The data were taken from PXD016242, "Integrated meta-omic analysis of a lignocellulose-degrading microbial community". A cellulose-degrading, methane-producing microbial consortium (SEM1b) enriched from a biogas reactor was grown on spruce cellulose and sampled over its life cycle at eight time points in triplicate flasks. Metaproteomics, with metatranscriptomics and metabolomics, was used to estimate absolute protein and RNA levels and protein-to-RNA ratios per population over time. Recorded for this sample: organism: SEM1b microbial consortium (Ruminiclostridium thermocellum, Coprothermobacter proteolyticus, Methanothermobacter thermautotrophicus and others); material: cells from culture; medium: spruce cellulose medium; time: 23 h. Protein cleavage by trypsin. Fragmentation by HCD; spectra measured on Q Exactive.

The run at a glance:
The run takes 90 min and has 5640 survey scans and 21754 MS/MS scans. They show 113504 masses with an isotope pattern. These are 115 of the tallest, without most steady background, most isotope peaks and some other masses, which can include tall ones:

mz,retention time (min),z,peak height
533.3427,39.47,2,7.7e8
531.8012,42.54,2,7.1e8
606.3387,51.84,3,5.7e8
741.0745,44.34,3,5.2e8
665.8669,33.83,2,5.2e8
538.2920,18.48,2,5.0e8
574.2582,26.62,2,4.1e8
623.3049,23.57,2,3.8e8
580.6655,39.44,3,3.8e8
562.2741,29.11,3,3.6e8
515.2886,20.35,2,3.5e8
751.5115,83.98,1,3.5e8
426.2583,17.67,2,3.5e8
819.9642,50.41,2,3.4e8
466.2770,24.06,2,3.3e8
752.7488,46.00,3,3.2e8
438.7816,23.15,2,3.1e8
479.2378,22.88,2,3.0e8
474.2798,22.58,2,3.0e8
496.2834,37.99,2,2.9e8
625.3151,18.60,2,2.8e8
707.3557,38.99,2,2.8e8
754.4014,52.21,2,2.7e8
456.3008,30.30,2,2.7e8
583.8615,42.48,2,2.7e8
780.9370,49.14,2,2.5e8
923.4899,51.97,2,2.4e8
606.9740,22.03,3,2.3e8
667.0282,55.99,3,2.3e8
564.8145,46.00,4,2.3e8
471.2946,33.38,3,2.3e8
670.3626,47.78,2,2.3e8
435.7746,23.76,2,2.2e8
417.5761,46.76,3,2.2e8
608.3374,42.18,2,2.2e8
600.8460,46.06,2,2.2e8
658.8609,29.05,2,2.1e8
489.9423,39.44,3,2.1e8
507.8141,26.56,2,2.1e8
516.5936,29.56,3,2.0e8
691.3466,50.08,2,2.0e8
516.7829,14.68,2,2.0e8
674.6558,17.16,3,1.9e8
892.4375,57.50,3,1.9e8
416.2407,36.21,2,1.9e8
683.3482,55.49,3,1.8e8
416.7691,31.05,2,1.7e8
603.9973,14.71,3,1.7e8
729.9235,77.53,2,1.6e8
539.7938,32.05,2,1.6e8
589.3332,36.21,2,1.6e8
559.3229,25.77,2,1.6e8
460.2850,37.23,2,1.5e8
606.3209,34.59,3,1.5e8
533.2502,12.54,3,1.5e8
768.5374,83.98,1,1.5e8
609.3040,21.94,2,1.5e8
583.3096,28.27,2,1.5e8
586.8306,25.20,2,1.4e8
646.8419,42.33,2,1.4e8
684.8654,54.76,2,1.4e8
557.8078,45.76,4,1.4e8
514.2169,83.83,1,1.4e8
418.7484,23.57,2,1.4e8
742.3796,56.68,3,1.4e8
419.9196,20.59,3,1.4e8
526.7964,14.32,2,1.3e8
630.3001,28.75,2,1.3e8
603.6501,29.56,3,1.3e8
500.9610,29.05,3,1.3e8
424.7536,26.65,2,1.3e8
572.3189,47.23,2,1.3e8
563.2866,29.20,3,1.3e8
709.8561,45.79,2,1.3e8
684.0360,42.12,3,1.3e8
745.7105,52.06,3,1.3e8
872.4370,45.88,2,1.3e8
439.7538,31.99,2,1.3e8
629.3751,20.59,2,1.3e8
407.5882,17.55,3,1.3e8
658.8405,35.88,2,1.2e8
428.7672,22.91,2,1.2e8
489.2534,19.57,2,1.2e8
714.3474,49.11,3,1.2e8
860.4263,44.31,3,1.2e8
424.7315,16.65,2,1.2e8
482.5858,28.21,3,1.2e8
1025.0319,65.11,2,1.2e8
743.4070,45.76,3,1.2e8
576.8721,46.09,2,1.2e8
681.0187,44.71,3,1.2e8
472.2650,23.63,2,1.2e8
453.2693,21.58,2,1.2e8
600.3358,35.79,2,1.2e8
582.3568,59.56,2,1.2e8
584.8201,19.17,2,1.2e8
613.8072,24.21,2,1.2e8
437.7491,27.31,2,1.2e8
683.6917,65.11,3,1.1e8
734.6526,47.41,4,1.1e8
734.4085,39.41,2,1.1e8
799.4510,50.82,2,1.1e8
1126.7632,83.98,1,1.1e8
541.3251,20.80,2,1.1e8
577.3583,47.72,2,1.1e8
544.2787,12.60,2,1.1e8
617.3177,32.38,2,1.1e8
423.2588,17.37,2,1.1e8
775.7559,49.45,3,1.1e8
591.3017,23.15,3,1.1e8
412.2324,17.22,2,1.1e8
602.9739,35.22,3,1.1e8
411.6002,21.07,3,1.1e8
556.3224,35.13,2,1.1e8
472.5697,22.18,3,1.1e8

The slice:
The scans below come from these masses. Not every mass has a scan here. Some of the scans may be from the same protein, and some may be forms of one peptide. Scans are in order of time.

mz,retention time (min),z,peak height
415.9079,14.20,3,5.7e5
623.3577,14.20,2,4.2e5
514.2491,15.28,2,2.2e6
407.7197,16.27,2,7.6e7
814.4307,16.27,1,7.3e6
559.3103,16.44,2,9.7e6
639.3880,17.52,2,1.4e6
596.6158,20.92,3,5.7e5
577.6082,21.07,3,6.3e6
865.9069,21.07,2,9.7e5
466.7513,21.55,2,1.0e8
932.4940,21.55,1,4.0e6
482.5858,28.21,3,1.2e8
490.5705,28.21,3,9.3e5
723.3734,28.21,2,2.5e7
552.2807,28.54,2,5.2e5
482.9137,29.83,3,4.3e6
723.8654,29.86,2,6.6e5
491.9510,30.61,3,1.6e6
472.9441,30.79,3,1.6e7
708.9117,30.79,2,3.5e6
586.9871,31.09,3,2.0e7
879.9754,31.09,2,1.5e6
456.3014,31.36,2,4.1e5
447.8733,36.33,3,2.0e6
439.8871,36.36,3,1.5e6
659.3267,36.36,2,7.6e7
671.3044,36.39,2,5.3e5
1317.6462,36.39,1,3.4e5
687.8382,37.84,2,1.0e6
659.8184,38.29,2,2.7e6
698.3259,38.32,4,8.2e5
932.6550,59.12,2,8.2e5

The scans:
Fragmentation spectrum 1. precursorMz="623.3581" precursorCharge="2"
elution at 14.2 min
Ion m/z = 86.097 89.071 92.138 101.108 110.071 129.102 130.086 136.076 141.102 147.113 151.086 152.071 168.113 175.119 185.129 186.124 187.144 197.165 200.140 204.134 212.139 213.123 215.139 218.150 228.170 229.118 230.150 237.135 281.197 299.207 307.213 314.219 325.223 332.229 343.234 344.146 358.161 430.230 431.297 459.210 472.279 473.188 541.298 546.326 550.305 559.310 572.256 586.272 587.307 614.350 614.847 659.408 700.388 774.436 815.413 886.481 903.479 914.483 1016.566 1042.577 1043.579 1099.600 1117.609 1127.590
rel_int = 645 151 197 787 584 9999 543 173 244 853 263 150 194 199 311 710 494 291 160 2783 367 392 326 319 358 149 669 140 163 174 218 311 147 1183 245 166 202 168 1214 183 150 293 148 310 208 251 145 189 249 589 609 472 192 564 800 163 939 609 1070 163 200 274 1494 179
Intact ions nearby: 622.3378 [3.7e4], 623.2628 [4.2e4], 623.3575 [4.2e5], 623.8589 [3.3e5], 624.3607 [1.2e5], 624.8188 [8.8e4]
Possible identities:
  KTIEDIDVKGK (confidence 0.99)
Interpreted peaks: 147.113 is y_1; 204.134 is y_2; 332.229 is y_3; 431.297 is y_4; 546.326 is y_5; 659.408 is y_6; 774.436 is y_7; 903.479 is y_8; 1016.566 is y_9; 1117.609 is y_10; 559.310 is y_10²⁺; 230.150 is b_2; 343.234 is b_3; 472.279 is b_4; 587.307 is b_5; 700.388 is b_6; 815.413 is b_7; 914.483 is b_8; 1042.577 is b_9; 1099.600 is b_10; 550.305 is b_10²⁺; 129.102 is y_1-H2O; 130.086 is y_1-NH3; 186.124 is y_2-H2O; 314.219 is y_3-H2O; 212.139 is b_2-H2O; 213.123 is b_2-NH3; 325.223 is b_3-H2O; 541.298 is b_10-H2O²⁺; 101.108 is a_1; 614.350 is prec-H2O²⁺; 614.847 is prec-NH3²⁺; 187.144 is internal TI-CO; 215.139 is internal TI; 228.170 is internal VK; 229.118 is internal DI; 344.146 is internal DID; 358.161 is internal IED; 459.210 is internal TIED; 473.188 is internal EDID; 86.097 is L/I immonium; 1043.579 is b_9 13C

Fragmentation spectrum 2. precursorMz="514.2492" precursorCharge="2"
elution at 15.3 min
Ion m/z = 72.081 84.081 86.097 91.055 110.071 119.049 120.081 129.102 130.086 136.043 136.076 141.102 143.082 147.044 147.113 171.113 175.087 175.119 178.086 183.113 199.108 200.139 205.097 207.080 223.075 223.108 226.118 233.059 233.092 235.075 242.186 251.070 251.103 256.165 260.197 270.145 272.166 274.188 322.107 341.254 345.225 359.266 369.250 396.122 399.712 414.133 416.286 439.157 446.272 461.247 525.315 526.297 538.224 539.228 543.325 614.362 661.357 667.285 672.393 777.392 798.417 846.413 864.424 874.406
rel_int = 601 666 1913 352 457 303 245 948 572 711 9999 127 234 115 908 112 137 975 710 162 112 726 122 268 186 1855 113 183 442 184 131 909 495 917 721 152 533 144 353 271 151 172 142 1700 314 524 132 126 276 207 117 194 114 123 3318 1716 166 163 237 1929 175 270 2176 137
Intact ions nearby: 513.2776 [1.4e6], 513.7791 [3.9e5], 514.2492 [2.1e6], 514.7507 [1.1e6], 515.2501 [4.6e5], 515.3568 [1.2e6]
Possible identities:
  YSM[Dioxidation]APTAVR (confidence 0.90)
Interpreted peaks: 175.119 is y_1; 274.188 is y_2; 345.225 is y_3; 446.272 is y_4; 543.325 is y_5; 272.166 is y_5²⁺; 614.362 is y_6; 777.392 is y_7; 864.424 is y_8; 251.103 is b_2; 414.133 is b_3; 525.315 is y_5-H2O; 526.297 is y_5-NH3; 846.413 is y_8-H2O; 233.092 is b_2-H2O; 396.122 is b_3-H2O; 223.108 is a_2; 171.113 is internal AV; 199.108 is internal PT; 207.080 is internal M[Dioxidation]A-CO; 223.075 is internal SM[Dioxidation]-CO; 233.059 is internal SM[Dioxidation]-H2O; 235.075 is internal M[Dioxidation]A; 251.070 is internal SM[Dioxidation]; 270.145 is internal APT; 322.107 is internal SM[Dioxidation]A; 72.081 is V immonium; 136.076 is Y immonium

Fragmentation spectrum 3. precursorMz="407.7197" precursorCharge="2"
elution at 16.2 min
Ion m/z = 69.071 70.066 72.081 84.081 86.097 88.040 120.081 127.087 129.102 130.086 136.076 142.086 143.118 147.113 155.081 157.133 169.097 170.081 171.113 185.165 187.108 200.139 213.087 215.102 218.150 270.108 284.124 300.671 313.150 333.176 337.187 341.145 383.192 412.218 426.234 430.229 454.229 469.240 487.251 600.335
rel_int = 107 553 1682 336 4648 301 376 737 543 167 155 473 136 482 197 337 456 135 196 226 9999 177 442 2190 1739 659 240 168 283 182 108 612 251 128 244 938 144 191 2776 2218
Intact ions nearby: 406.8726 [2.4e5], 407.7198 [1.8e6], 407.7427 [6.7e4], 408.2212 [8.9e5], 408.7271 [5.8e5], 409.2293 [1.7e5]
Possible identities:
  DVIGPDAK (confidence 0.99)
Interpreted peaks: 147.113 is y_1; 218.150 is y_2; 333.176 is y_3; 430.229 is y_4; 487.251 is y_5; 600.335 is y_6; 300.671 is y_6²⁺; 215.102 is b_2; 129.102 is y_1-H2O; 130.086 is y_1-NH3; 200.139 is y_2-H2O; 412.218 is y_4-H2O; 469.240 is y_5-H2O; 88.040 is a_1; 187.108 is a_2; 127.087 is internal GP-CO; 143.118 is internal IG-CO; 155.081 is internal GP; 171.113 is internal IG; 213.087 is internal PD; 270.108 is internal GPD; 284.124 is internal PDA; 341.145 is internal GPDA; 383.192 is internal IGPD; 70.066 is P immonium; 72.081 is V immonium; 84.081 is K-NH3 immonium; 86.097 is L/I immonium

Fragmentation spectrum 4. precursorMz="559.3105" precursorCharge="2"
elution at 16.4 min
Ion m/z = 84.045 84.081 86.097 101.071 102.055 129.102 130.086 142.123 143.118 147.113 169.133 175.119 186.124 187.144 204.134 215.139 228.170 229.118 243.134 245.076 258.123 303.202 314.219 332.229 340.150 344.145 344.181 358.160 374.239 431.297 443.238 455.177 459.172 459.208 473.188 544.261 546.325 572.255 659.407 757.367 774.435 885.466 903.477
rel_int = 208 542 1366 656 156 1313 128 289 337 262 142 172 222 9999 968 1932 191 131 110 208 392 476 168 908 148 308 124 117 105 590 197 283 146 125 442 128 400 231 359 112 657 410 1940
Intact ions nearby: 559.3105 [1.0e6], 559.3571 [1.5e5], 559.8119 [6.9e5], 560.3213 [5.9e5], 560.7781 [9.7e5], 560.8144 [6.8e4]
Relative to scan 1, the neutral mass is about 128.10 Da lighter. The peaks in common include that scan's y_1, y_2, y_3, y_4, y_5, y_6, y_7 and y_8. Moved by the same mass: scan 1's b_3 to 215.139 (b_2 here), b_4 to 344.181 (b_3 here), b_5 to 459.208 (b_4 here).
Possible identities:
  TIEDIDVKGK (confidence 0.99)
Interpreted peaks: 147.113 is y_1; 204.134 is y_2; 332.229 is y_3; 431.297 is y_4; 546.325 is y_5; 659.407 is y_6; 774.435 is y_7; 903.477 is y_8; 215.139 is b_2; 344.181 is b_3; 459.208 is b_4; 129.102 is y_1-H2O; 130.086 is y_1-NH3; 186.124 is y_2-H2O; 314.219 is y_3-H2O; 885.466 is y_8-H2O; 443.238 is y_8-H2O²⁺; 187.144 is a_2; 228.170 is internal VK; 229.118 is internal DI; 243.134 is internal IE; 245.076 is internal ED; 340.150 is internal IED-H2O; 344.145 is internal DID; 358.160 is internal IED; 473.188 is internal EDID; 84.045 is E-H2O immonium; 84.081 is K-NH3 immonium; 86.097 is L/I immonium; 102.055 is E immonium

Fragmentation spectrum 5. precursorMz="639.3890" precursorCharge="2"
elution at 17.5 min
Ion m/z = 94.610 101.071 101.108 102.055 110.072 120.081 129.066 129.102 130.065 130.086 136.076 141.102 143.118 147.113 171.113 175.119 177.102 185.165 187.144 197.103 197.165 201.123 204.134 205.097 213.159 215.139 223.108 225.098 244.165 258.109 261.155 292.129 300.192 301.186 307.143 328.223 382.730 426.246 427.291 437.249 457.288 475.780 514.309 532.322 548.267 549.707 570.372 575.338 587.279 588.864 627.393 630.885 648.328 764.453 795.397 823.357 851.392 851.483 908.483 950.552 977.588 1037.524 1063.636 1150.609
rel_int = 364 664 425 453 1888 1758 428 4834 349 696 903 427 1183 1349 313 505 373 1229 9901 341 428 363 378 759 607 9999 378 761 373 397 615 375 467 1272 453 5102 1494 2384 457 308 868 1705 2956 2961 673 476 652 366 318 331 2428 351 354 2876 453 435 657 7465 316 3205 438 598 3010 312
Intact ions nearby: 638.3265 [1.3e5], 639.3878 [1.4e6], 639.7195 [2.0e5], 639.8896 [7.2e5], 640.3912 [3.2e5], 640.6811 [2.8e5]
Possible identities: no reliable match

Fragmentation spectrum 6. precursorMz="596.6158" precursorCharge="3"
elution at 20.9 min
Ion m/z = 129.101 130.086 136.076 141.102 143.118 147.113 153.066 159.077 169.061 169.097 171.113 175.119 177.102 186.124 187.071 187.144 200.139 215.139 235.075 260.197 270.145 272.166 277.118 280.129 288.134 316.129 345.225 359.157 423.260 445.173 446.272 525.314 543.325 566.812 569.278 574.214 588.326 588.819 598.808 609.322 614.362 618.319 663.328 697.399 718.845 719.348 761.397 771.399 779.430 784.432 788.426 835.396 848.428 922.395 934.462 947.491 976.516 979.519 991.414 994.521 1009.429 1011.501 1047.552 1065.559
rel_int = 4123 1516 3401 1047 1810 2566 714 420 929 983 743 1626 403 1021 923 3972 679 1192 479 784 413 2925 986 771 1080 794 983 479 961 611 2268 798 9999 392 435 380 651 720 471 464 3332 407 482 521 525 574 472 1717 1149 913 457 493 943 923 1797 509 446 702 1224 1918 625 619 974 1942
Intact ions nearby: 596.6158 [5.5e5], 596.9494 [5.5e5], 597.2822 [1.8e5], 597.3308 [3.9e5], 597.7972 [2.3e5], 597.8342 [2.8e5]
Against scan 2, the neutral mass is about 760.34 Da heavier. The peaks in common include scan 2's y_1, y_3, y_4, y_5, y_5²⁺ and y_6.
Possible identities:
  EGFEEK[Carbamidomethyl]YSM[Oxidation]APTAVR (confidence 0.90)
Interpreted peaks: 175.119 is y_1; 345.225 is y_3; 446.272 is y_4; 543.325 is y_5; 272.166 is y_5²⁺; 614.362 is y_6; 761.397 is y_7; 848.428 is y_8; 1011.501 is y_9; 598.808 is y_10²⁺; 663.328 is y_11²⁺; 187.071 is b_2; 525.314 is y_5-H2O; 697.399 is y_7-CH4SO; 784.432 is y_8-CH4SO; 947.491 is y_9-CH4SO; 566.812 is y_10-CH4SO²⁺; 718.845 is y_12-H2O²⁺; 169.061 is b_2-H2O; 316.129 is b_3-H2O; 445.173 is b_4-H2O; 574.214 is b_5-H2O; 922.395 is b_7-H2O; 1009.429 is b_8-H2O; 159.077 is a_2; 141.102 is internal AP-CO; 143.118 is internal AV-CO; 169.097 is internal AP; 171.113 is internal AV; 235.075 is internal SM[Oxidation]; 270.145 is internal APT; 277.118 is internal FE; 136.076 is Y immonium; 719.348 is y_12-H2O²⁺ 13C

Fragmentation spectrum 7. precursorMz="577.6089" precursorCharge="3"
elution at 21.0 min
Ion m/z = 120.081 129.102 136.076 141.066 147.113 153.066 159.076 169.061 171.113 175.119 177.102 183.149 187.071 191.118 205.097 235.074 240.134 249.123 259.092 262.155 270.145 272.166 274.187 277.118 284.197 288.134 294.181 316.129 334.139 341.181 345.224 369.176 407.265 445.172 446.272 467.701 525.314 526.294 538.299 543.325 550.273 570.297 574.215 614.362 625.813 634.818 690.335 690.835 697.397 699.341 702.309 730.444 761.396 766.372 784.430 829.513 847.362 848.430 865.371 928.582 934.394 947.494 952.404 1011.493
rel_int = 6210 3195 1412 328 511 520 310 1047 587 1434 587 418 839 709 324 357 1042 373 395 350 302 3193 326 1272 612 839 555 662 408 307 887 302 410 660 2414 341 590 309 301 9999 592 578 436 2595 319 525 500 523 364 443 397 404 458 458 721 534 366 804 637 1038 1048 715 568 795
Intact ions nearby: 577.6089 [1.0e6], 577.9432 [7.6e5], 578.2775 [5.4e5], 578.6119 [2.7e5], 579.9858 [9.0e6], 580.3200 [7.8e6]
Relative to scan 6, the neutral mass is about 57.02 Da lighter. The peaks in common include scan 6's y_3, y_4, y_5, y_5²⁺, y_6, y_7, y_8 and y_9. Moved by the same mass, divided by the ion's charge: that scan's y_10²⁺ to 570.297, y_11²⁺ to 634.818.
Possible identities:
  EGFEEKYSM[Oxidation]APTAVR (confidence 0.99)
Interpreted peaks: 175.119 is y_1; 274.187 is y_2; 345.224 is y_3; 446.272 is y_4; 543.325 is y_5; 272.166 is y_5²⁺; 614.362 is y_6; 761.396 is y_7; 848.430 is y_8; 1011.493 is y_9; 570.297 is y_10²⁺; 634.818 is y_11²⁺; 699.341 is y_12²⁺; 187.071 is b_2; 334.139 is b_3; 525.314 is y_5-H2O; 526.294 is y_5-NH3; 697.397 is y_7-CH4SO; 784.430 is y_8-CH4SO; 947.494 is y_9-CH4SO; 538.299 is y_10-CH4SO²⁺; 625.813 is y_11-H2O²⁺; 690.335 is y_12-H2O²⁺; 169.061 is b_2-H2O; 316.129 is b_3-H2O; 445.172 is b_4-H2O; 574.215 is b_5-H2O; 702.309 is b_6-H2O; 865.371 is b_7-H2O; 952.404 is b_8-H2O; 159.076 is a_2; 171.113 is internal AV; 177.102 is internal GF-CO; 205.097 is internal GF; 235.074 is internal SM[Oxidation]; 249.123 is internal FE-CO; 259.092 is internal EE; 270.145 is internal APT; 277.118 is internal FE; 341.181 is internal APTA; 120.081 is F immonium; 136.076 is Y immonium; 690.835 is y_12-H2O²⁺ 13C

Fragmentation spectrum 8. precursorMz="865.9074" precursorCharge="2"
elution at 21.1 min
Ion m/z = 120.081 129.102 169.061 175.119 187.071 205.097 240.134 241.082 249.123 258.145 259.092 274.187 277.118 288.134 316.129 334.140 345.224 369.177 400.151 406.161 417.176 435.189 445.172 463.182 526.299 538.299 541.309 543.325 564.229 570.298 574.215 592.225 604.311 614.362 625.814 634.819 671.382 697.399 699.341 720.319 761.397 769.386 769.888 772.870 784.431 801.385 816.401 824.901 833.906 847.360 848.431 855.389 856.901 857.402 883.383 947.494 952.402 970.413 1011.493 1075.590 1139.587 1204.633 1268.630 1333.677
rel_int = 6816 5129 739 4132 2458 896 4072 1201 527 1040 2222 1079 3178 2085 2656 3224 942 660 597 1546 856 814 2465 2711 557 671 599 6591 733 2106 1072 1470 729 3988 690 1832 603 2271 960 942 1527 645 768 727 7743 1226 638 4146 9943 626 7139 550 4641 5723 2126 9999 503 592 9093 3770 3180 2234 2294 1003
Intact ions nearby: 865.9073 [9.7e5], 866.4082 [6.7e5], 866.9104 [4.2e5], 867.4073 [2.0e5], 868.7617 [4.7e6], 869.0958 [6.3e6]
The same neutral mass as scan 7, in a different charge state and at about the same time. Recurring here: scan 7's y_5, y_6, y_7, y_8, y_9, y_10²⁺, y_11²⁺ and y_12²⁺.
Possible identities:
  EGFEEKYSM[Oxidation]APTAVR (confidence 0.99)
Interpreted peaks: 175.119 is y_1; 274.187 is y_2; 345.224 is y_3; 543.325 is y_5; 614.362 is y_6; 761.397 is y_7; 848.431 is y_8; 1011.493 is y_9; 1139.587 is y_10; 570.298 is y_10²⁺; 1268.630 is y_11; 634.819 is y_11²⁺; 699.341 is y_12²⁺; 772.870 is y_13²⁺; 801.385 is y_14²⁺; 187.071 is b_2; 334.140 is b_3; 463.182 is b_4; 592.225 is b_5; 720.319 is b_6; 883.383 is b_7; 970.413 is b_8; 526.299 is y_5-NH3; 697.399 is y_7-CH4SO; 784.431 is y_8-CH4SO; 947.494 is y_9-CH4SO; 1075.590 is y_10-CH4SO; 538.299 is y_10-CH4SO²⁺; 1204.633 is y_11-CH4SO; 625.814 is y_11-H2O²⁺; 1333.677 is y_12-CH4SO; 769.386 is y_14-CH4SO²⁺; 169.061 is b_2-H2O; 316.129 is b_3-H2O; 445.172 is b_4-H2O; 574.215 is b_5-H2O; 952.402 is b_8-H2O; 435.189 is a_4; 564.229 is a_5; 855.389 is a_7; 833.906 is prec-CH4SO²⁺; 856.901 is prec-H2O²⁺; 205.097 is internal GF; 240.134 is internal EK-H2O; 241.082 is internal EE-H2O; 249.123 is internal FE-CO; 258.145 is internal EK; 259.092 is internal EE; 277.118 is internal FE; 406.161 is internal FEE; 120.081 is F immonium; 769.888 is y_14-CH4SO²⁺ 13C; 857.402 is prec-H2O²⁺ 13C

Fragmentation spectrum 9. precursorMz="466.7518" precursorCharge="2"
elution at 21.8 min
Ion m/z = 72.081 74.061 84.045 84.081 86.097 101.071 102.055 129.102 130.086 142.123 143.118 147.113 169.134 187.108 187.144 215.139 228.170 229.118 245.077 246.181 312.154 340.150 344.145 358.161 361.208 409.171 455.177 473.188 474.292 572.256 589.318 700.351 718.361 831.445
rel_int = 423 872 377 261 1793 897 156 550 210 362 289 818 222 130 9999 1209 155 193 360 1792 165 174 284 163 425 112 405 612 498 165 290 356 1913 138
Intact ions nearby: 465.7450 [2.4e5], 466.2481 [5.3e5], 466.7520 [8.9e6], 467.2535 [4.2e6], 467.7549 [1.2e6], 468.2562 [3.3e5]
Relative to scan 4, this peptide measures about 185.12 Da lighter. Recurring here: scan 4's b_2 and y_1. Moved by the same mass: scan 4's y_4 to 246.181 (y_2 here), y_5 to 361.208 (y_3 here), y_6 to 474.292 (y_4 here), y_7 to 589.318 (y_5 here), y_8 to 718.361 (y_6 here).
Possible identities:
  TIEDIDVK (confidence 0.99)
Interpreted peaks: 147.113 is y_1; 246.181 is y_2; 361.208 is y_3; 474.292 is y_4; 589.318 is y_5; 718.361 is y_6; 831.445 is y_7; 215.139 is b_2; 129.102 is y_1-H2O; 130.086 is y_1-NH3; 228.170 is y_2-H2O; 700.351 is y_6-H2O; 74.061 is a_1; 187.144 is a_2; 229.118 is internal DI; 245.077 is internal ED; 340.150 is internal IED-H2O; 344.145 is internal DID; 358.161 is internal IED; 473.188 is internal EDID; 72.081 is V immonium; 84.045 is E-H2O immonium; 84.081 is K-NH3 immonium; 86.097 is L/I immonium; 102.055 is E immonium

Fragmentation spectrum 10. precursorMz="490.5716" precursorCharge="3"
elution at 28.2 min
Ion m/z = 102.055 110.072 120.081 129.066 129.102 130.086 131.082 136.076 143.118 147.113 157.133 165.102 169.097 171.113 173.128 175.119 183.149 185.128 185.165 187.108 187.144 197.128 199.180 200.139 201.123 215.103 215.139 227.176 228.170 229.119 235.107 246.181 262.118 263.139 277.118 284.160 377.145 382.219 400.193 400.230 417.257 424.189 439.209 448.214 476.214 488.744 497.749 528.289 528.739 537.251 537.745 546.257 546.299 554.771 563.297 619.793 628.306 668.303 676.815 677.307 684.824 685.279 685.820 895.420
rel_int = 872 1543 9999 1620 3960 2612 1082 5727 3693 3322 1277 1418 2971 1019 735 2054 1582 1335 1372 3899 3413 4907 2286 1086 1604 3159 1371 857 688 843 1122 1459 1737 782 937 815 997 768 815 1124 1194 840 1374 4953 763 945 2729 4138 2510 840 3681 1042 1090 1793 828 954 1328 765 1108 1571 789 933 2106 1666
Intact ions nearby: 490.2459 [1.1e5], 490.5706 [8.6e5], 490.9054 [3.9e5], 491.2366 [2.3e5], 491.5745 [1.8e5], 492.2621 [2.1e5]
Possible identities:
  VDFNVPLDENRK plus an aluminium ion in place of three protons (+23.958 Da), site not determined (confidence 0.90)
Interpreted peaks: 147.113 is y_1; 417.257 is y_3; 546.299 is y_4; 685.279 is y_5; 895.420 is y_7; 448.214 is y_7²⁺; 497.749 is y_8²⁺; 554.771 is y_9²⁺; 628.306 is y_10²⁺; 685.820 is y_11²⁺; 215.103 is b_2; 476.214 is b_4; 129.102 is y_1-H2O; 130.086 is y_1-NH3; 400.230 is y_3-NH3; 528.289 is y_4-H2O; 439.209 is y_7-H2O²⁺; 488.744 is y_8-H2O²⁺; 546.257 is y_9-NH3²⁺; 619.793 is y_10-NH3²⁺; 676.815 is y_11-H2O²⁺; 677.307 is y_11-NH3²⁺; 187.108 is a_2; 197.128 is internal VP; 262.118 is internal FN; 377.145 is internal DFN; 400.193 is internal ENR; 102.055 is E immonium; 120.081 is F immonium

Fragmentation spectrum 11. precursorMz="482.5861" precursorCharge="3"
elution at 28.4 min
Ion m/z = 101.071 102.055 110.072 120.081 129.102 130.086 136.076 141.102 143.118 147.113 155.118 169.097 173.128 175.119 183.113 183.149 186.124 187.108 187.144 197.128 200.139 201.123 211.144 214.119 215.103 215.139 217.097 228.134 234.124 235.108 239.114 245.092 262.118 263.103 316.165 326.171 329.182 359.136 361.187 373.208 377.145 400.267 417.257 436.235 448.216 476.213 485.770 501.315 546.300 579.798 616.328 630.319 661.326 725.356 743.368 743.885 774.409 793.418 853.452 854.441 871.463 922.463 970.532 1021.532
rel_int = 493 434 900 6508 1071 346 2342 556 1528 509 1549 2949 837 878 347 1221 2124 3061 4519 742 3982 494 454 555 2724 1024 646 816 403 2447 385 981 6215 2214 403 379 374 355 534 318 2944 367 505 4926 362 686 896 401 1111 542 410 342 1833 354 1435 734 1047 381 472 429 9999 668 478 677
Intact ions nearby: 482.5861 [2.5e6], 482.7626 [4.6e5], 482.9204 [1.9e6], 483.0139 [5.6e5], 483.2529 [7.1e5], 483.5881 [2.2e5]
Compared with scan 10, this peptide measures about 23.96 Da lighter. Shared peaks include that scan's b_2, b_4, y_1, y_3 and y_4. Moved by the same mass, divided by the ion's charge: that scan's y_5 to 661.326, y_7 to 871.463, y_7²⁺ to 436.235, y_8²⁺ to 485.770, y_10²⁺ to 616.328.
Possible identities:
  VDFNVPLDENRK (confidence 0.99)
Interpreted peaks: 147.113 is y_1; 417.257 is y_3; 546.300 is y_4; 661.326 is y_5; 774.409 is y_6; 871.463 is y_7; 436.235 is y_7²⁺; 970.532 is y_8; 485.770 is y_8²⁺; 616.328 is y_10²⁺; 215.103 is b_2; 476.213 is b_4; 129.102 is y_1-H2O; 130.086 is y_1-NH3; 853.452 is y_7-H2O; 854.441 is y_7-NH3; 187.108 is a_2; 448.216 is a_4; 326.171 is internal PLD; 361.187 is internal FNV; 377.145 is internal DFN; 725.356 is internal PLDENR; 102.055 is E immonium; 120.081 is F immonium

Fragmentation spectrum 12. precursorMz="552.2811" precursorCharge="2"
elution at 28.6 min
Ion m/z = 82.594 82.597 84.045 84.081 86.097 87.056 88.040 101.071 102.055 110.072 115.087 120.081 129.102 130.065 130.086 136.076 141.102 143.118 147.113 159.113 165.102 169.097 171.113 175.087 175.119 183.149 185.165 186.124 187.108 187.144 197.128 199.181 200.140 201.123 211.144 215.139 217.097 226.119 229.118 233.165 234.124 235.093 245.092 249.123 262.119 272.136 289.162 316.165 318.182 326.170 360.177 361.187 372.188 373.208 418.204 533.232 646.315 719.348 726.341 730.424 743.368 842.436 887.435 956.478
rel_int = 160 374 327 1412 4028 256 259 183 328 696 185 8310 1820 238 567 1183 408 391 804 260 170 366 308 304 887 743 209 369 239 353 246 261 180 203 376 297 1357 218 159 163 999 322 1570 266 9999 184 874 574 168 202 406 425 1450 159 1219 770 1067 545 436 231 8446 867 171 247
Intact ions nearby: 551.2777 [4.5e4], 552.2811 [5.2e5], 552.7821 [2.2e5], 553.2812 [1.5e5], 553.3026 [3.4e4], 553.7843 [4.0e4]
Possible identities:
  FNVPLDENR (confidence 0.99)
Interpreted peaks: 175.119 is y_1; 289.162 is y_2; 418.204 is y_3; 533.232 is y_4; 646.315 is y_5; 743.368 is y_6; 372.188 is y_6²⁺; 842.436 is y_7; 956.478 is y_8; 262.119 is b_2; 361.187 is b_3; 272.136 is y_2-NH3; 726.341 is y_6-NH3; 245.092 is b_2-NH3; 234.124 is a_2; 183.149 is internal PL-CO; 197.128 is internal VP; 201.123 is internal LD-CO; 211.144 is internal PL; 229.118 is internal LD; 326.170 is internal PLD; 84.045 is E-H2O immonium; 86.097 is L/I immonium; 87.056 is N immonium; 88.040 is D immonium; 102.055 is E immonium; 120.081 is F immonium

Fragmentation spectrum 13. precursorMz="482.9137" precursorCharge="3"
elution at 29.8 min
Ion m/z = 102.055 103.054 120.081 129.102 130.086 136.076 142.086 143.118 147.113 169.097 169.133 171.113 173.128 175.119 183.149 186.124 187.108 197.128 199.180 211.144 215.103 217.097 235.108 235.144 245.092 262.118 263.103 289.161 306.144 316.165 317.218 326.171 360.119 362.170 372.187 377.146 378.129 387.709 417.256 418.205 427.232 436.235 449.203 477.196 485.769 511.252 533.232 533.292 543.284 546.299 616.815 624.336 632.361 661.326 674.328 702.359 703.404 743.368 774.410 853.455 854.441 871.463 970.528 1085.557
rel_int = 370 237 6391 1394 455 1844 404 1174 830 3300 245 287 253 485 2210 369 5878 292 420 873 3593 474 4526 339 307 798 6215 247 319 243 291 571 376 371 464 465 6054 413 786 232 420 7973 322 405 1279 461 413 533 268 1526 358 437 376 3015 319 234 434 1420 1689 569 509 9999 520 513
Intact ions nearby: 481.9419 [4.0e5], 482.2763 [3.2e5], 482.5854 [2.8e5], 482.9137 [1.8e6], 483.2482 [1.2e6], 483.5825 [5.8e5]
Compared with scan 11, this peptide measures about 0.98 Da heavier. Recurring here: that scan's y_3, y_4, y_5, y_6, y_7, y_7²⁺, y_8 and y_8²⁺. Shifted by that mass, divided by the ion's charge: scan 11's b_4 to 477.196, y_10²⁺ to 616.815.
Possible identities:
  VDFN[Deamidated]VPLDENRK (confidence 0.99)
Interpreted peaks: 147.113 is y_1; 417.256 is y_3; 546.299 is y_4; 661.326 is y_5; 774.410 is y_6; 387.709 is y_6²⁺; 871.463 is y_7; 436.235 is y_7²⁺; 970.528 is y_8; 485.769 is y_8²⁺; 1085.557 is y_9; 543.284 is y_9²⁺; 616.815 is y_10²⁺; 674.328 is y_11²⁺; 215.103 is b_2; 362.170 is b_3; 477.196 is b_4; 129.102 is y_1-H2O; 130.086 is y_1-NH3; 853.455 is y_7-H2O; 854.441 is y_7-NH3; 427.232 is y_7-H2O²⁺; 187.108 is a_2; 449.203 is a_4; 169.133 is internal VP-CO; 183.149 is internal PL-CO; 197.128 is internal VP; 211.144 is internal PL; 235.108 is internal DF-CO; 263.103 is internal DF; 326.171 is internal PLD; 378.129 is internal DFN[Deamidated]; 102.055 is E immonium; 120.081 is F immonium

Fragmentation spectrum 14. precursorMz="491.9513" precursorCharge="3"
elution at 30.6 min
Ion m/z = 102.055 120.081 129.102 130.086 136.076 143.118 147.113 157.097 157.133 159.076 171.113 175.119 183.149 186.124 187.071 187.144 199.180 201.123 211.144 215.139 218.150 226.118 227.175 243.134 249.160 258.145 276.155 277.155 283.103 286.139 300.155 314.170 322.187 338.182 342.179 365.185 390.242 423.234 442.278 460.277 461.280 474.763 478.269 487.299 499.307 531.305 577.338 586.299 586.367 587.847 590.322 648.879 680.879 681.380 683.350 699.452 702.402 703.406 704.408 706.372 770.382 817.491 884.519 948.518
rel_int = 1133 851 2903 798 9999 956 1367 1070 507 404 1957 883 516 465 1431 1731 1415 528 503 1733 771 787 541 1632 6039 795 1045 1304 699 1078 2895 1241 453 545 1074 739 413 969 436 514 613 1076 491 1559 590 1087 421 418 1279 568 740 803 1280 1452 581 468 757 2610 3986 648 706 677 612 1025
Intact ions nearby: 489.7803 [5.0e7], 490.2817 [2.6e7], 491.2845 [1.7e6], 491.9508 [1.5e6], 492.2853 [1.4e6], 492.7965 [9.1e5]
Possible identities:
  LGELLGK[Carbamidomethyl]EVIM[Oxidation]AK (confidence 0.70)
Interpreted peaks: 147.113 is y_1; 218.150 is y_2; 365.185 is y_3; 478.269 is y_4; 577.338 is y_5; 948.518 is y_8; 474.763 is y_8²⁺; 531.305 is y_9²⁺; 587.847 is y_10²⁺; 680.879 is y_12²⁺; 171.113 is b_2; 300.155 is b_3; 129.102 is y_1-H2O; 130.086 is y_1-NH3; 201.123 is y_2-NH3; 884.519 is y_8-CH4SO; 499.307 is y_9-CH4SO²⁺; 648.879 is y_12-CH4SO²⁺; 143.118 is a_2; 102.055 is E immonium; 681.380 is y_12²⁺ 13C

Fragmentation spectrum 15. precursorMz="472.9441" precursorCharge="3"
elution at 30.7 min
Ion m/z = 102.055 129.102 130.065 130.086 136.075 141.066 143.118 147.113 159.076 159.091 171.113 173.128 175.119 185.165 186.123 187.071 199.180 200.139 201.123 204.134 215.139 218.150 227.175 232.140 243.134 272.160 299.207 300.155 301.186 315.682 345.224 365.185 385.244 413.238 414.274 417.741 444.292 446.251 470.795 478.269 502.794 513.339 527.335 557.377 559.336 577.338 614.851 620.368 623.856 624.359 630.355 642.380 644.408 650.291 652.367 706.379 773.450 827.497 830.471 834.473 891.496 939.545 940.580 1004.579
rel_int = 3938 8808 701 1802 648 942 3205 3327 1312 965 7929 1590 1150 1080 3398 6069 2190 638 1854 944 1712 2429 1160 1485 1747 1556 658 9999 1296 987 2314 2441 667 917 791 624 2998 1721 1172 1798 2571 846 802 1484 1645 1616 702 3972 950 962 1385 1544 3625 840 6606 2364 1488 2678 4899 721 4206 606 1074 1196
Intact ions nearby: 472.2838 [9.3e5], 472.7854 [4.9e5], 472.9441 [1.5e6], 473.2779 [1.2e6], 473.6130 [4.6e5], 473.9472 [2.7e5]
Possible identities:
  LGELLGKEVIM[Oxidation]AK (confidence 0.99)
Interpreted peaks: 147.113 is y_1; 218.150 is y_2; 365.185 is y_3; 478.269 is y_4; 577.338 is y_5; 706.379 is y_6; 834.473 is y_7; 417.741 is y_7²⁺; 891.496 is y_8; 446.251 is y_8²⁺; 1004.579 is y_9; 502.794 is y_9²⁺; 559.336 is y_10²⁺; 623.856 is y_11²⁺; 652.367 is y_12²⁺; 171.113 is b_2; 300.155 is b_3; 413.238 is b_4; 939.545 is b_9; 129.102 is y_1-H2O; 130.086 is y_1-NH3; 200.139 is y_2-H2O; 201.123 is y_2-NH3; 301.186 is y_3-CH4SO; 414.274 is y_4-CH4SO; 513.339 is y_5-CH4SO; 642.380 is y_6-CH4SO; 827.497 is y_8-CH4SO; 940.580 is y_9-CH4SO; 470.795 is y_9-CH4SO²⁺; 527.335 is y_10-CH4SO²⁺; 614.851 is y_11-H2O²⁺; 620.368 is y_12-CH4SO²⁺; 143.118 is a_2; 272.160 is a_3; 385.244 is a_4; 159.076 is internal GE-CO; 186.123 is internal GK; 187.071 is internal GE; 199.180 is internal LL-CO; 215.139 is internal EL-CO; 227.175 is internal LL; 243.134 is internal EL; 299.207 is internal LGK; 102.055 is E immonium; 624.359 is y_11²⁺ 13C

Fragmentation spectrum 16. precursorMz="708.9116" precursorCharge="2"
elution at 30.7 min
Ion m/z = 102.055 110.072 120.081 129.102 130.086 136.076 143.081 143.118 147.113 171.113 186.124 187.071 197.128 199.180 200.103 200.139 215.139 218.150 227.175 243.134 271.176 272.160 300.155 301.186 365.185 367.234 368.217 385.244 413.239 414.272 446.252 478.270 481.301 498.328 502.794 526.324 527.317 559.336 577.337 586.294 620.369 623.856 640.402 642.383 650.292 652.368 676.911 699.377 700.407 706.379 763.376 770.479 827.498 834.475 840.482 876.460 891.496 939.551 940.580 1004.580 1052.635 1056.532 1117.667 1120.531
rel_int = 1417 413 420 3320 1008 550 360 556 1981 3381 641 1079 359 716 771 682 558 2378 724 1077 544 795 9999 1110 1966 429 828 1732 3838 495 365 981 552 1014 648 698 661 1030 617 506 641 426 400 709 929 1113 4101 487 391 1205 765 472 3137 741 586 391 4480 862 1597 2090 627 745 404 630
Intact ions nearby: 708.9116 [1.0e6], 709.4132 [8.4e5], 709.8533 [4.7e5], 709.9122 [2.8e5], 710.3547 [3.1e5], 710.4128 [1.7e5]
The same neutral mass as scan 15, at another charge and at about the same time. Shared peaks include scan 15's y_7, y_8, y_8²⁺, y_9, y_9²⁺, y_10²⁺, y_11²⁺ and y_12²⁺.
Possible identities:
  LGELLGKEVIM[Oxidation]AK (confidence 0.99)
Interpreted peaks: 147.113 is y_1; 218.150 is y_2; 365.185 is y_3; 478.270 is y_4; 577.337 is y_5; 706.379 is y_6; 834.475 is y_7; 891.496 is y_8; 446.252 is y_8²⁺; 1004.580 is y_9; 502.794 is y_9²⁺; 1117.667 is y_10; 559.336 is y_10²⁺; 623.856 is y_11²⁺; 652.368 is y_12²⁺; 171.113 is b_2; 300.155 is b_3; 413.239 is b_4; 526.324 is b_5; 840.482 is b_8; 939.551 is b_9; 1052.635 is b_10; 129.102 is y_1-H2O; 130.086 is y_1-NH3; 200.139 is y_2-H2O; 301.186 is y_3-CH4SO; 414.272 is y_4-CH4SO; 642.383 is y_6-CH4SO; 770.479 is y_7-CH4SO; 827.498 is y_8-CH4SO; 940.580 is y_9-CH4SO; 620.369 is y_12-CH4SO²⁺; 143.118 is a_2; 272.160 is a_3; 385.244 is a_4; 498.328 is a_5; 676.911 is prec-CH4SO²⁺; 186.124 is internal GK; 187.071 is internal GE; 199.180 is internal LL-CO; 215.139 is internal EL-CO; 227.175 is internal LL; 243.134 is internal EL; 102.055 is E immonium
Apparently also in the isolation window: AAGVDELIAEM[Oxidation]QR/2 at m/z 709.85, with 143.081 is b_2; 200.103 is b_3; 650.292 is y_5; 763.376 is y_6; 876.460 is y_7; 1120.531 is y_9

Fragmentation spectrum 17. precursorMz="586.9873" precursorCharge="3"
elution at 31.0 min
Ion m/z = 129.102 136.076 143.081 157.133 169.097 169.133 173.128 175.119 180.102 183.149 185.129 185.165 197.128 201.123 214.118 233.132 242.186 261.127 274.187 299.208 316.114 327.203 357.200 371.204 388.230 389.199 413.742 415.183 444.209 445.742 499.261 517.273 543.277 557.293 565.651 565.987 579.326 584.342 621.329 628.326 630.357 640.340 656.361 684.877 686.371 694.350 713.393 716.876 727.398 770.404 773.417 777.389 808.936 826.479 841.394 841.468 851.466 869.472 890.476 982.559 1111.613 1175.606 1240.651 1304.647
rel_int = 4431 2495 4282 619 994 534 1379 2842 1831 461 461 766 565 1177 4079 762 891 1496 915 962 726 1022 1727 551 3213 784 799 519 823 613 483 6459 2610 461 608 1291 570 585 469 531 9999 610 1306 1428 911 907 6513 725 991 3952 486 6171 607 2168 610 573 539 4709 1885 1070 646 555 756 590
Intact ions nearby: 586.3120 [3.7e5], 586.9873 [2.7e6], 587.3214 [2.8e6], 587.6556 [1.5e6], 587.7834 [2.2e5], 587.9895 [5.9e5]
Possible identities:
  AAALKEGEVLM[Oxidation]LENVR (confidence 0.99)
Interpreted peaks: 175.119 is y_1; 274.187 is y_2; 388.230 is y_3; 517.273 is y_4; 630.357 is y_5; 777.389 is y_6; 389.199 is y_6²⁺; 890.476 is y_7; 445.742 is y_7²⁺; 1175.606 is y_10; 1304.647 is y_11; 716.876 is y_12²⁺; 773.417 is y_13²⁺; 808.936 is y_14²⁺; 143.081 is b_2; 214.118 is b_3; 327.203 is b_4; 584.342 is b_6; 770.404 is b_8; 869.472 is b_9; 982.559 is b_10; 371.204 is y_3-NH3; 499.261 is y_4-H2O; 713.393 is y_6-CH4SO; 357.200 is y_6-CH4SO²⁺; 826.479 is y_7-CH4SO; 413.742 is y_7-CH4SO²⁺; 1111.613 is y_10-CH4SO; 1240.651 is y_11-CH4SO; 684.877 is y_12-CH4SO²⁺; 851.466 is b_9-H2O; 299.208 is a_4; 565.651 is prec-CH4SO³⁺; 157.133 is internal AL-CO; 185.129 is internal AL; 233.132 is internal LM[Oxidation]-CO; 242.186 is internal LK; 261.127 is internal LM[Oxidation]; 316.114 is internal EGE; 415.183 is internal EGEV; 444.209 is internal KEGE

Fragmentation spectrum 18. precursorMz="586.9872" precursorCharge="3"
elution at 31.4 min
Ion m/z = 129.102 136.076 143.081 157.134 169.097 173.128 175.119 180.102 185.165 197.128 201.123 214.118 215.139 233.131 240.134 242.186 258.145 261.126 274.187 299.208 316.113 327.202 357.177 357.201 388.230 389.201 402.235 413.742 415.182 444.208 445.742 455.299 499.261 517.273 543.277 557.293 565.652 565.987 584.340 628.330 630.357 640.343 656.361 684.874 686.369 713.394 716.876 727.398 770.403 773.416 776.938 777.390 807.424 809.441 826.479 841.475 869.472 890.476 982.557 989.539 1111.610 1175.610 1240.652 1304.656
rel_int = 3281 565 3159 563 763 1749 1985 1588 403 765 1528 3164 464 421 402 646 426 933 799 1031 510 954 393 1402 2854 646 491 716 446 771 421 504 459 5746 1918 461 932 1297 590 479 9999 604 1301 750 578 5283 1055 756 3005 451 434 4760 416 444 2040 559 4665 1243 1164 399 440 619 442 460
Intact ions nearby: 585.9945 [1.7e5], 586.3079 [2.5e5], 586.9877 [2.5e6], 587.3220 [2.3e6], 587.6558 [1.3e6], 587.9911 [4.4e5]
Same precursor as scan 17 and at about the same time. Recurring here: that scan's y_6, y_6²⁺, y_7, y_7²⁺, y_10, y_11, y_12²⁺ and y_13²⁺.
Possible identities:
  AAALKEGEVLM[Oxidation]LENVR (confidence 0.99)
Interpreted peaks: 175.119 is y_1; 274.187 is y_2; 388.230 is y_3; 517.273 is y_4; 630.357 is y_5; 777.390 is y_6; 389.201 is y_6²⁺; 890.476 is y_7; 445.742 is y_7²⁺; 989.539 is y_8; 1175.610 is y_10; 1304.656 is y_11; 716.876 is y_12²⁺; 773.416 is y_13²⁺; 143.081 is b_2; 214.118 is b_3; 327.202 is b_4; 455.299 is b_5; 584.340 is b_6; 770.403 is b_8; 869.472 is b_9; 982.557 is b_10; 686.369 is b_13²⁺; 499.261 is y_4-H2O; 713.394 is y_6-CH4SO; 357.201 is y_6-CH4SO²⁺; 826.479 is y_7-CH4SO; 413.742 is y_7-CH4SO²⁺; 1111.610 is y_10-CH4SO; 1240.652 is y_11-CH4SO; 684.874 is y_12-CH4SO²⁺; 299.208 is a_4; 841.475 is a_9; 565.652 is prec-CH4SO³⁺; 233.131 is internal LM[Oxidation]-CO; 240.134 is internal KE-H2O; 242.186 is internal LK; 258.145 is internal KE; 261.126 is internal LM[Oxidation]; 316.113 is internal EGE; 357.177 is internal LEN; 415.182 is internal EGEV; 444.208 is internal KEGE; 565.987 is prec-CH4SO³⁺ 13C

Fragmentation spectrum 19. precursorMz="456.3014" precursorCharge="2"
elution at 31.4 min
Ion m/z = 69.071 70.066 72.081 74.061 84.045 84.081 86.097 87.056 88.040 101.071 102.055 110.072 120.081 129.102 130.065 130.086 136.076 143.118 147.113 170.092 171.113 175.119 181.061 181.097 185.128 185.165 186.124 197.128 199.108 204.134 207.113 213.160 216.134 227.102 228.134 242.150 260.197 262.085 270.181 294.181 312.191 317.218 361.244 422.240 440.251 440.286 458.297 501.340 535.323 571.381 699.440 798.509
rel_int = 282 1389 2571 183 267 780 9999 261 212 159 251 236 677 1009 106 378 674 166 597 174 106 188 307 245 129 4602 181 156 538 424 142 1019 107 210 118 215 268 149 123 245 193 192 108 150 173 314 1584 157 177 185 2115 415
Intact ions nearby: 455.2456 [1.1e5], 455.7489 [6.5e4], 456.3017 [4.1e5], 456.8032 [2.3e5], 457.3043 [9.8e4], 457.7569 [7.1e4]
Possible identities:
  IVGALPTIK (confidence 0.99)
Interpreted peaks: 147.113 is y_1; 260.197 is y_2; 361.244 is y_3; 458.297 is y_4; 571.381 is y_5; 699.440 is y_7; 798.509 is y_8; 213.160 is b_2; 270.181 is b_3; 129.102 is y_1-H2O; 130.086 is y_1-NH3; 440.286 is y_4-H2O; 185.165 is a_2; 171.113 is internal PT-CO; 181.097 is internal PT-H2O; 185.128 is internal AL; 199.108 is internal PT; 228.134 is internal VGA; 242.150 is internal GAL; 294.181 is internal LPT-H2O; 312.191 is internal LPT; 70.066 is P immonium; 72.081 is V immonium; 74.061 is T immonium; 84.081 is K-NH3 immonium; 86.097 is L/I immonium

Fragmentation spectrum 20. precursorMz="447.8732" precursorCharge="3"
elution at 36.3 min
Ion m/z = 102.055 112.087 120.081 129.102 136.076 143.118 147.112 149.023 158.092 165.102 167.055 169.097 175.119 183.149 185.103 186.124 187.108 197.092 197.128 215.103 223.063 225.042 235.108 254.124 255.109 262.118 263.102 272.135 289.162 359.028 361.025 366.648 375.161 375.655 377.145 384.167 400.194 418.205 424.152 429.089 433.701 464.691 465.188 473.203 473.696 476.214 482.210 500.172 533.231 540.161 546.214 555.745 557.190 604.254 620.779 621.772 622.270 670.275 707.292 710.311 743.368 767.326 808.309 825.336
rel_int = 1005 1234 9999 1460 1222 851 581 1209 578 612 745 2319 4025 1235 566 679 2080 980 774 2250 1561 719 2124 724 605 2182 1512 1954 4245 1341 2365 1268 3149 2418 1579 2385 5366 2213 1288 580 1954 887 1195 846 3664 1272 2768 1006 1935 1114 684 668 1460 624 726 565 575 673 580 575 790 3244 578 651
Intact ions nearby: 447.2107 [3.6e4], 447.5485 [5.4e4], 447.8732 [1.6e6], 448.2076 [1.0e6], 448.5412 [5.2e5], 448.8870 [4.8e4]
Compared with scan 10, the neutral mass is about 128.10 Da lighter. Shared peaks include that scan's b_2 and b_4. Moved by the same mass, divided by the ion's charge: scan 10's y_3 to 289.162 (y_2 here), y_4 to 418.205 (y_3 here), y_5 to 557.190 (y_4 here), y_7 to 767.326 (y_6 here), y_7²⁺ to 384.167 (y_6²⁺ here).
Possible identities:
  VDFNVPLDENR and an aluminium ion in place of three protons (+23.958 Da), position not fixed by the fragments (confidence 0.90)
Interpreted peaks: 175.119 is y_1; 289.162 is y_2; 418.205 is y_3; 557.190 is y_4; 670.275 is y_5; 767.326 is y_6; 384.167 is y_6²⁺; 433.701 is y_7²⁺; 621.772 is y_10²⁺; 215.103 is b_2; 476.214 is b_4; 158.092 is y_1-NH3; 272.135 is y_2-NH3; 400.194 is y_3-H2O; 540.161 is y_4-NH3; 375.161 is y_6-H2O²⁺; 375.655 is y_6-NH3²⁺; 482.210 is y_8-NH3²⁺; 555.745 is y_9-NH3²⁺; 197.092 is b_2-H2O; 187.108 is a_2; 197.128 is internal VP; 235.108 is internal DF-CO; 262.118 is internal FN; 263.102 is internal DF; 377.145 is internal DFN; 102.055 is E immonium; 112.087 is R-NH3 immonium; 120.081 is F immonium; 622.270 is y_10²⁺ 13C

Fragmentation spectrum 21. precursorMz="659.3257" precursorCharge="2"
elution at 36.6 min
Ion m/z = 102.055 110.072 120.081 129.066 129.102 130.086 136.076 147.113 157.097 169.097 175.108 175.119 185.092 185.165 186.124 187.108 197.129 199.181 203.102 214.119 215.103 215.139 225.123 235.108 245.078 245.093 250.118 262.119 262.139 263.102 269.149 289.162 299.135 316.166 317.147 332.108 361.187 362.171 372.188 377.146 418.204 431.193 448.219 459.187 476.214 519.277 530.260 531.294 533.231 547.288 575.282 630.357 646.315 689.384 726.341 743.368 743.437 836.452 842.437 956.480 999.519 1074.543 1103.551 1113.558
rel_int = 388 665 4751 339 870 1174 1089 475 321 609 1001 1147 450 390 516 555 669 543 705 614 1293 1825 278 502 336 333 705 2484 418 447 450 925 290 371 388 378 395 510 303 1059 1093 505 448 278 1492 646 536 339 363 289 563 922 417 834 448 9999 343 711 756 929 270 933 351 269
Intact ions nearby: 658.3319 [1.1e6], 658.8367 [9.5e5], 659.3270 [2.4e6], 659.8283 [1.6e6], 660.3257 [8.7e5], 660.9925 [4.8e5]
Against scan 20, the neutral mass is about 23.96 Da lighter. Recurring here: that scan's b_2, b_4, y_1, y_2 and y_3. Moved by the same mass, divided by the ion's charge: scan 20's y_4 to 533.231, y_5 to 646.315, y_6 to 743.368, y_6²⁺ to 372.188.
Possible identities:
  VDFNVPLDENR (confidence 0.99)
Interpreted peaks: 175.119 is y_1; 289.162 is y_2; 418.204 is y_3; 533.231 is y_4; 646.315 is y_5; 743.368 is y_6; 372.188 is y_6²⁺; 842.437 is y_7; 956.480 is y_8; 1103.551 is y_9; 215.103 is b_2; 362.171 is b_3; 476.214 is b_4; 575.282 is b_5; 726.341 is y_6-NH3; 459.187 is b_4-NH3; 187.108 is a_2; 448.219 is a_4; 547.288 is a_5; 186.124 is internal NV-CO; 197.129 is internal VP; 214.119 is internal NV; 235.108 is internal DF-CO; 245.078 is internal DE; 262.119 is internal FN; 263.102 is internal DF; 361.187 is internal FNV; 377.146 is internal DFN; 102.055 is E immonium; 120.081 is F immonium

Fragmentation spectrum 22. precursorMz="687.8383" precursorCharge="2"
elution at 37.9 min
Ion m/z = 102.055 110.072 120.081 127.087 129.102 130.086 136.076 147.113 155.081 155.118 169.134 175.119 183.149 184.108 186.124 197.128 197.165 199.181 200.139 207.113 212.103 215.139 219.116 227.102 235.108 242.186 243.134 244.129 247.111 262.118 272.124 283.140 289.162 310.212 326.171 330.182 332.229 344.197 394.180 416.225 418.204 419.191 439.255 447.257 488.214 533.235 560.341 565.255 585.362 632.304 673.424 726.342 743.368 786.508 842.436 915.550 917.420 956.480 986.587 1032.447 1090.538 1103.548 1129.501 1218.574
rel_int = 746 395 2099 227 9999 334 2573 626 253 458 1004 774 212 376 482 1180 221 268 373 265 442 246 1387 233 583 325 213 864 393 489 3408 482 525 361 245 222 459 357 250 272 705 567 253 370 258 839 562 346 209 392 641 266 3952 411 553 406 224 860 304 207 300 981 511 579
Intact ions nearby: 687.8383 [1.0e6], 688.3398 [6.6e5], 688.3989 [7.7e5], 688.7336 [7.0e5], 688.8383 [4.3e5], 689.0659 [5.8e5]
Compared with scan 21, this peptide measures about 57.03 Da heavier. The peaks in common include that scan's y_1, y_2, y_3, y_6, y_8 and y_9. Moved by the same mass: that scan's b_2 to 272.124, b_3 to 419.191, b_4 to 533.235, b_5 to 632.304.
Possible identities:
  [Carbamidomethyl]-VDFNVPLDENR (confidence 0.85)
Interpreted peaks: 175.119 is y_1; 289.162 is y_2; 418.204 is y_3; 743.368 is y_6; 956.480 is y_8; 1103.548 is y_9; 1218.574 is y_10; 272.124 is b_2; 419.191 is b_3; 533.235 is b_4; 632.304 is b_5; 842.436 is b_7; 726.342 is y_6-NH3; 129.102 is a_1; 244.129 is a_2; 169.134 is internal VP-CO; 197.128 is internal VP; 262.118 is internal FN; 310.212 is internal VPL; 326.171 is internal PLD; 102.055 is E immonium; 120.081 is F immonium

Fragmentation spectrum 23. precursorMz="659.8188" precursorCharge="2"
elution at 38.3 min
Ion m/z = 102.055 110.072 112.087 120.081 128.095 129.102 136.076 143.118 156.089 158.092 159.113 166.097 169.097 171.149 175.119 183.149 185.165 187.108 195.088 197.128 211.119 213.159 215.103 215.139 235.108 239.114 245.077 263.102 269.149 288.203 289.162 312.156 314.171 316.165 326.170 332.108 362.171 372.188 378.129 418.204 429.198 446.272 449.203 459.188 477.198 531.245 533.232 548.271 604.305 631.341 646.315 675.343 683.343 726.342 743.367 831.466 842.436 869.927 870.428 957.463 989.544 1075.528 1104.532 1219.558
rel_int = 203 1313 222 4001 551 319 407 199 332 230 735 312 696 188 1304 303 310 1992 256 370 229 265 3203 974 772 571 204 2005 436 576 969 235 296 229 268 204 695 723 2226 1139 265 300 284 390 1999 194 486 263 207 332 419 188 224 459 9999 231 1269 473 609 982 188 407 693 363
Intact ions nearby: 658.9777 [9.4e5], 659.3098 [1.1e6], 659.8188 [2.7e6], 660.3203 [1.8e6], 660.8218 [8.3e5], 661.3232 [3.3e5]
Against scan 21, the neutral mass is about 0.99 Da heavier. The peaks in common include that scan's y_1, y_2, y_3, y_4, y_5, y_6, y_6²⁺ and y_7. Shifted by that mass: scan 21's b_4 to 477.198, y_8 to 957.463, y_9 to 1104.532.
Possible identities:
  VDFN[Deamidated]VPLDENR (confidence 0.99)
Interpreted peaks: 175.119 is y_1; 289.162 is y_2; 418.204 is y_3; 533.232 is y_4; 646.315 is y_5; 743.367 is y_6; 372.188 is y_6²⁺; 842.436 is y_7; 957.463 is y_8; 1104.532 is y_9; 1219.558 is y_10; 215.103 is b_2; 362.171 is b_3; 477.198 is b_4; 158.092 is y_1-NH3; 726.342 is y_6-NH3; 459.188 is b_4-H2O; 187.108 is a_2; 449.203 is a_4; 197.128 is internal VP; 235.108 is internal DF-CO; 245.077 is internal DE; 263.102 is internal DF; 312.156 is internal N[Deamidated]VP; 326.170 is internal PLD; 378.129 is internal DFN[Deamidated]; 102.055 is E immonium; 112.087 is R-NH3 immonium; 120.081 is F immonium

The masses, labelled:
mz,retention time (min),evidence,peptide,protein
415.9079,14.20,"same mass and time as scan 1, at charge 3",KTIEDIDVKGK,pgk
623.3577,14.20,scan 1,KTIEDIDVKGK,pgk
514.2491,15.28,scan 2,YSM[Dioxidation]APTAVR,pgk
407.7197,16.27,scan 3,DVIGPDAK,pgk
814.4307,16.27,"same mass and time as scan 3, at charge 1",DVIGPDAK,pgk
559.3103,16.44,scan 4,TIEDIDVKGK,pgk
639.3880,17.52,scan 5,unknown,-
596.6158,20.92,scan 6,EGFEEK[Carbamidomethyl]YSM[Oxidation]APTAVR,pgk
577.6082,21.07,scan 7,EGFEEKYSM[Oxidation]APTAVR,pgk
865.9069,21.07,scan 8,EGFEEKYSM[Oxidation]APTAVR,pgk
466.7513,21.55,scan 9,TIEDIDVK,pgk
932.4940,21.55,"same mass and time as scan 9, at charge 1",TIEDIDVK,pgk
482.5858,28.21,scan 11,VDFNVPLDENRK,pgk
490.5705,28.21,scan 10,"VDFNVPLDENRK, carrying an aluminium ion in place of three protons (+23.958 Da) at an undetermined site",pgk
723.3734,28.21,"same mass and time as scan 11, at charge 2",VDFNVPLDENRK,pgk
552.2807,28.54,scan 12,FNVPLDENR,pgk
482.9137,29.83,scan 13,VDFN[Deamidated]VPLDENRK,pgk
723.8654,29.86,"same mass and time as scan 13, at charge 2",VDFN[Deamidated]VPLDENRK,pgk
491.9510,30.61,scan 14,LGELLGK[Carbamidomethyl]EVIM[Oxidation]AK (uncertain),"pgk, if the peptide is right"
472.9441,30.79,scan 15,LGELLGKEVIM[Oxidation]AK,pgk
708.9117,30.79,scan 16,LGELLGKEVIM[Oxidation]AK,pgk
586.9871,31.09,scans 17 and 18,AAALKEGEVLM[Oxidation]LENVR,pgk
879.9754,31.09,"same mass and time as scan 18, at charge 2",AAALKEGEVLM[Oxidation]LENVR,pgk
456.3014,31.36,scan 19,IVGALPTIK,pgk
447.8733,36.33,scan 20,"VDFNVPLDENR plus an aluminium ion in place of three protons (+23.958 Da), site not determined",pgk
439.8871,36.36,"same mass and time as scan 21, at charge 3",VDFNVPLDENR,pgk
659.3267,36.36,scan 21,VDFNVPLDENR,pgk
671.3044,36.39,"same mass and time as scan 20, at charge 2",VDFNVPLDENR with an aluminium ion in place of three protons (+23.958 Da) (unlocalised),pgk
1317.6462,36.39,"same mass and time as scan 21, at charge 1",VDFNVPLDENR,pgk
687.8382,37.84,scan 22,[Carbamidomethyl]-VDFNVPLDENR,pgk
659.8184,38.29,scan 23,VDFN[Deamidated]VPLDENR,pgk
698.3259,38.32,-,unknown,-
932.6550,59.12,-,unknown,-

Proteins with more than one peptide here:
- Scans 1, 2, 3, 4, 6, 7, 8, 9, 10, 11, 12, 13, 15, 16, 17, 18, 19, 20, 21, 22 and 23: 12 peptides of Phosphoglycerate kinase (pgk, A3DBQ0, Acetivibrio thermocellus). These scans cover residues 7-17, 23-34, 41-49, 69-104 and 107-122 of its 397 residues. Scan 14 may belong here too.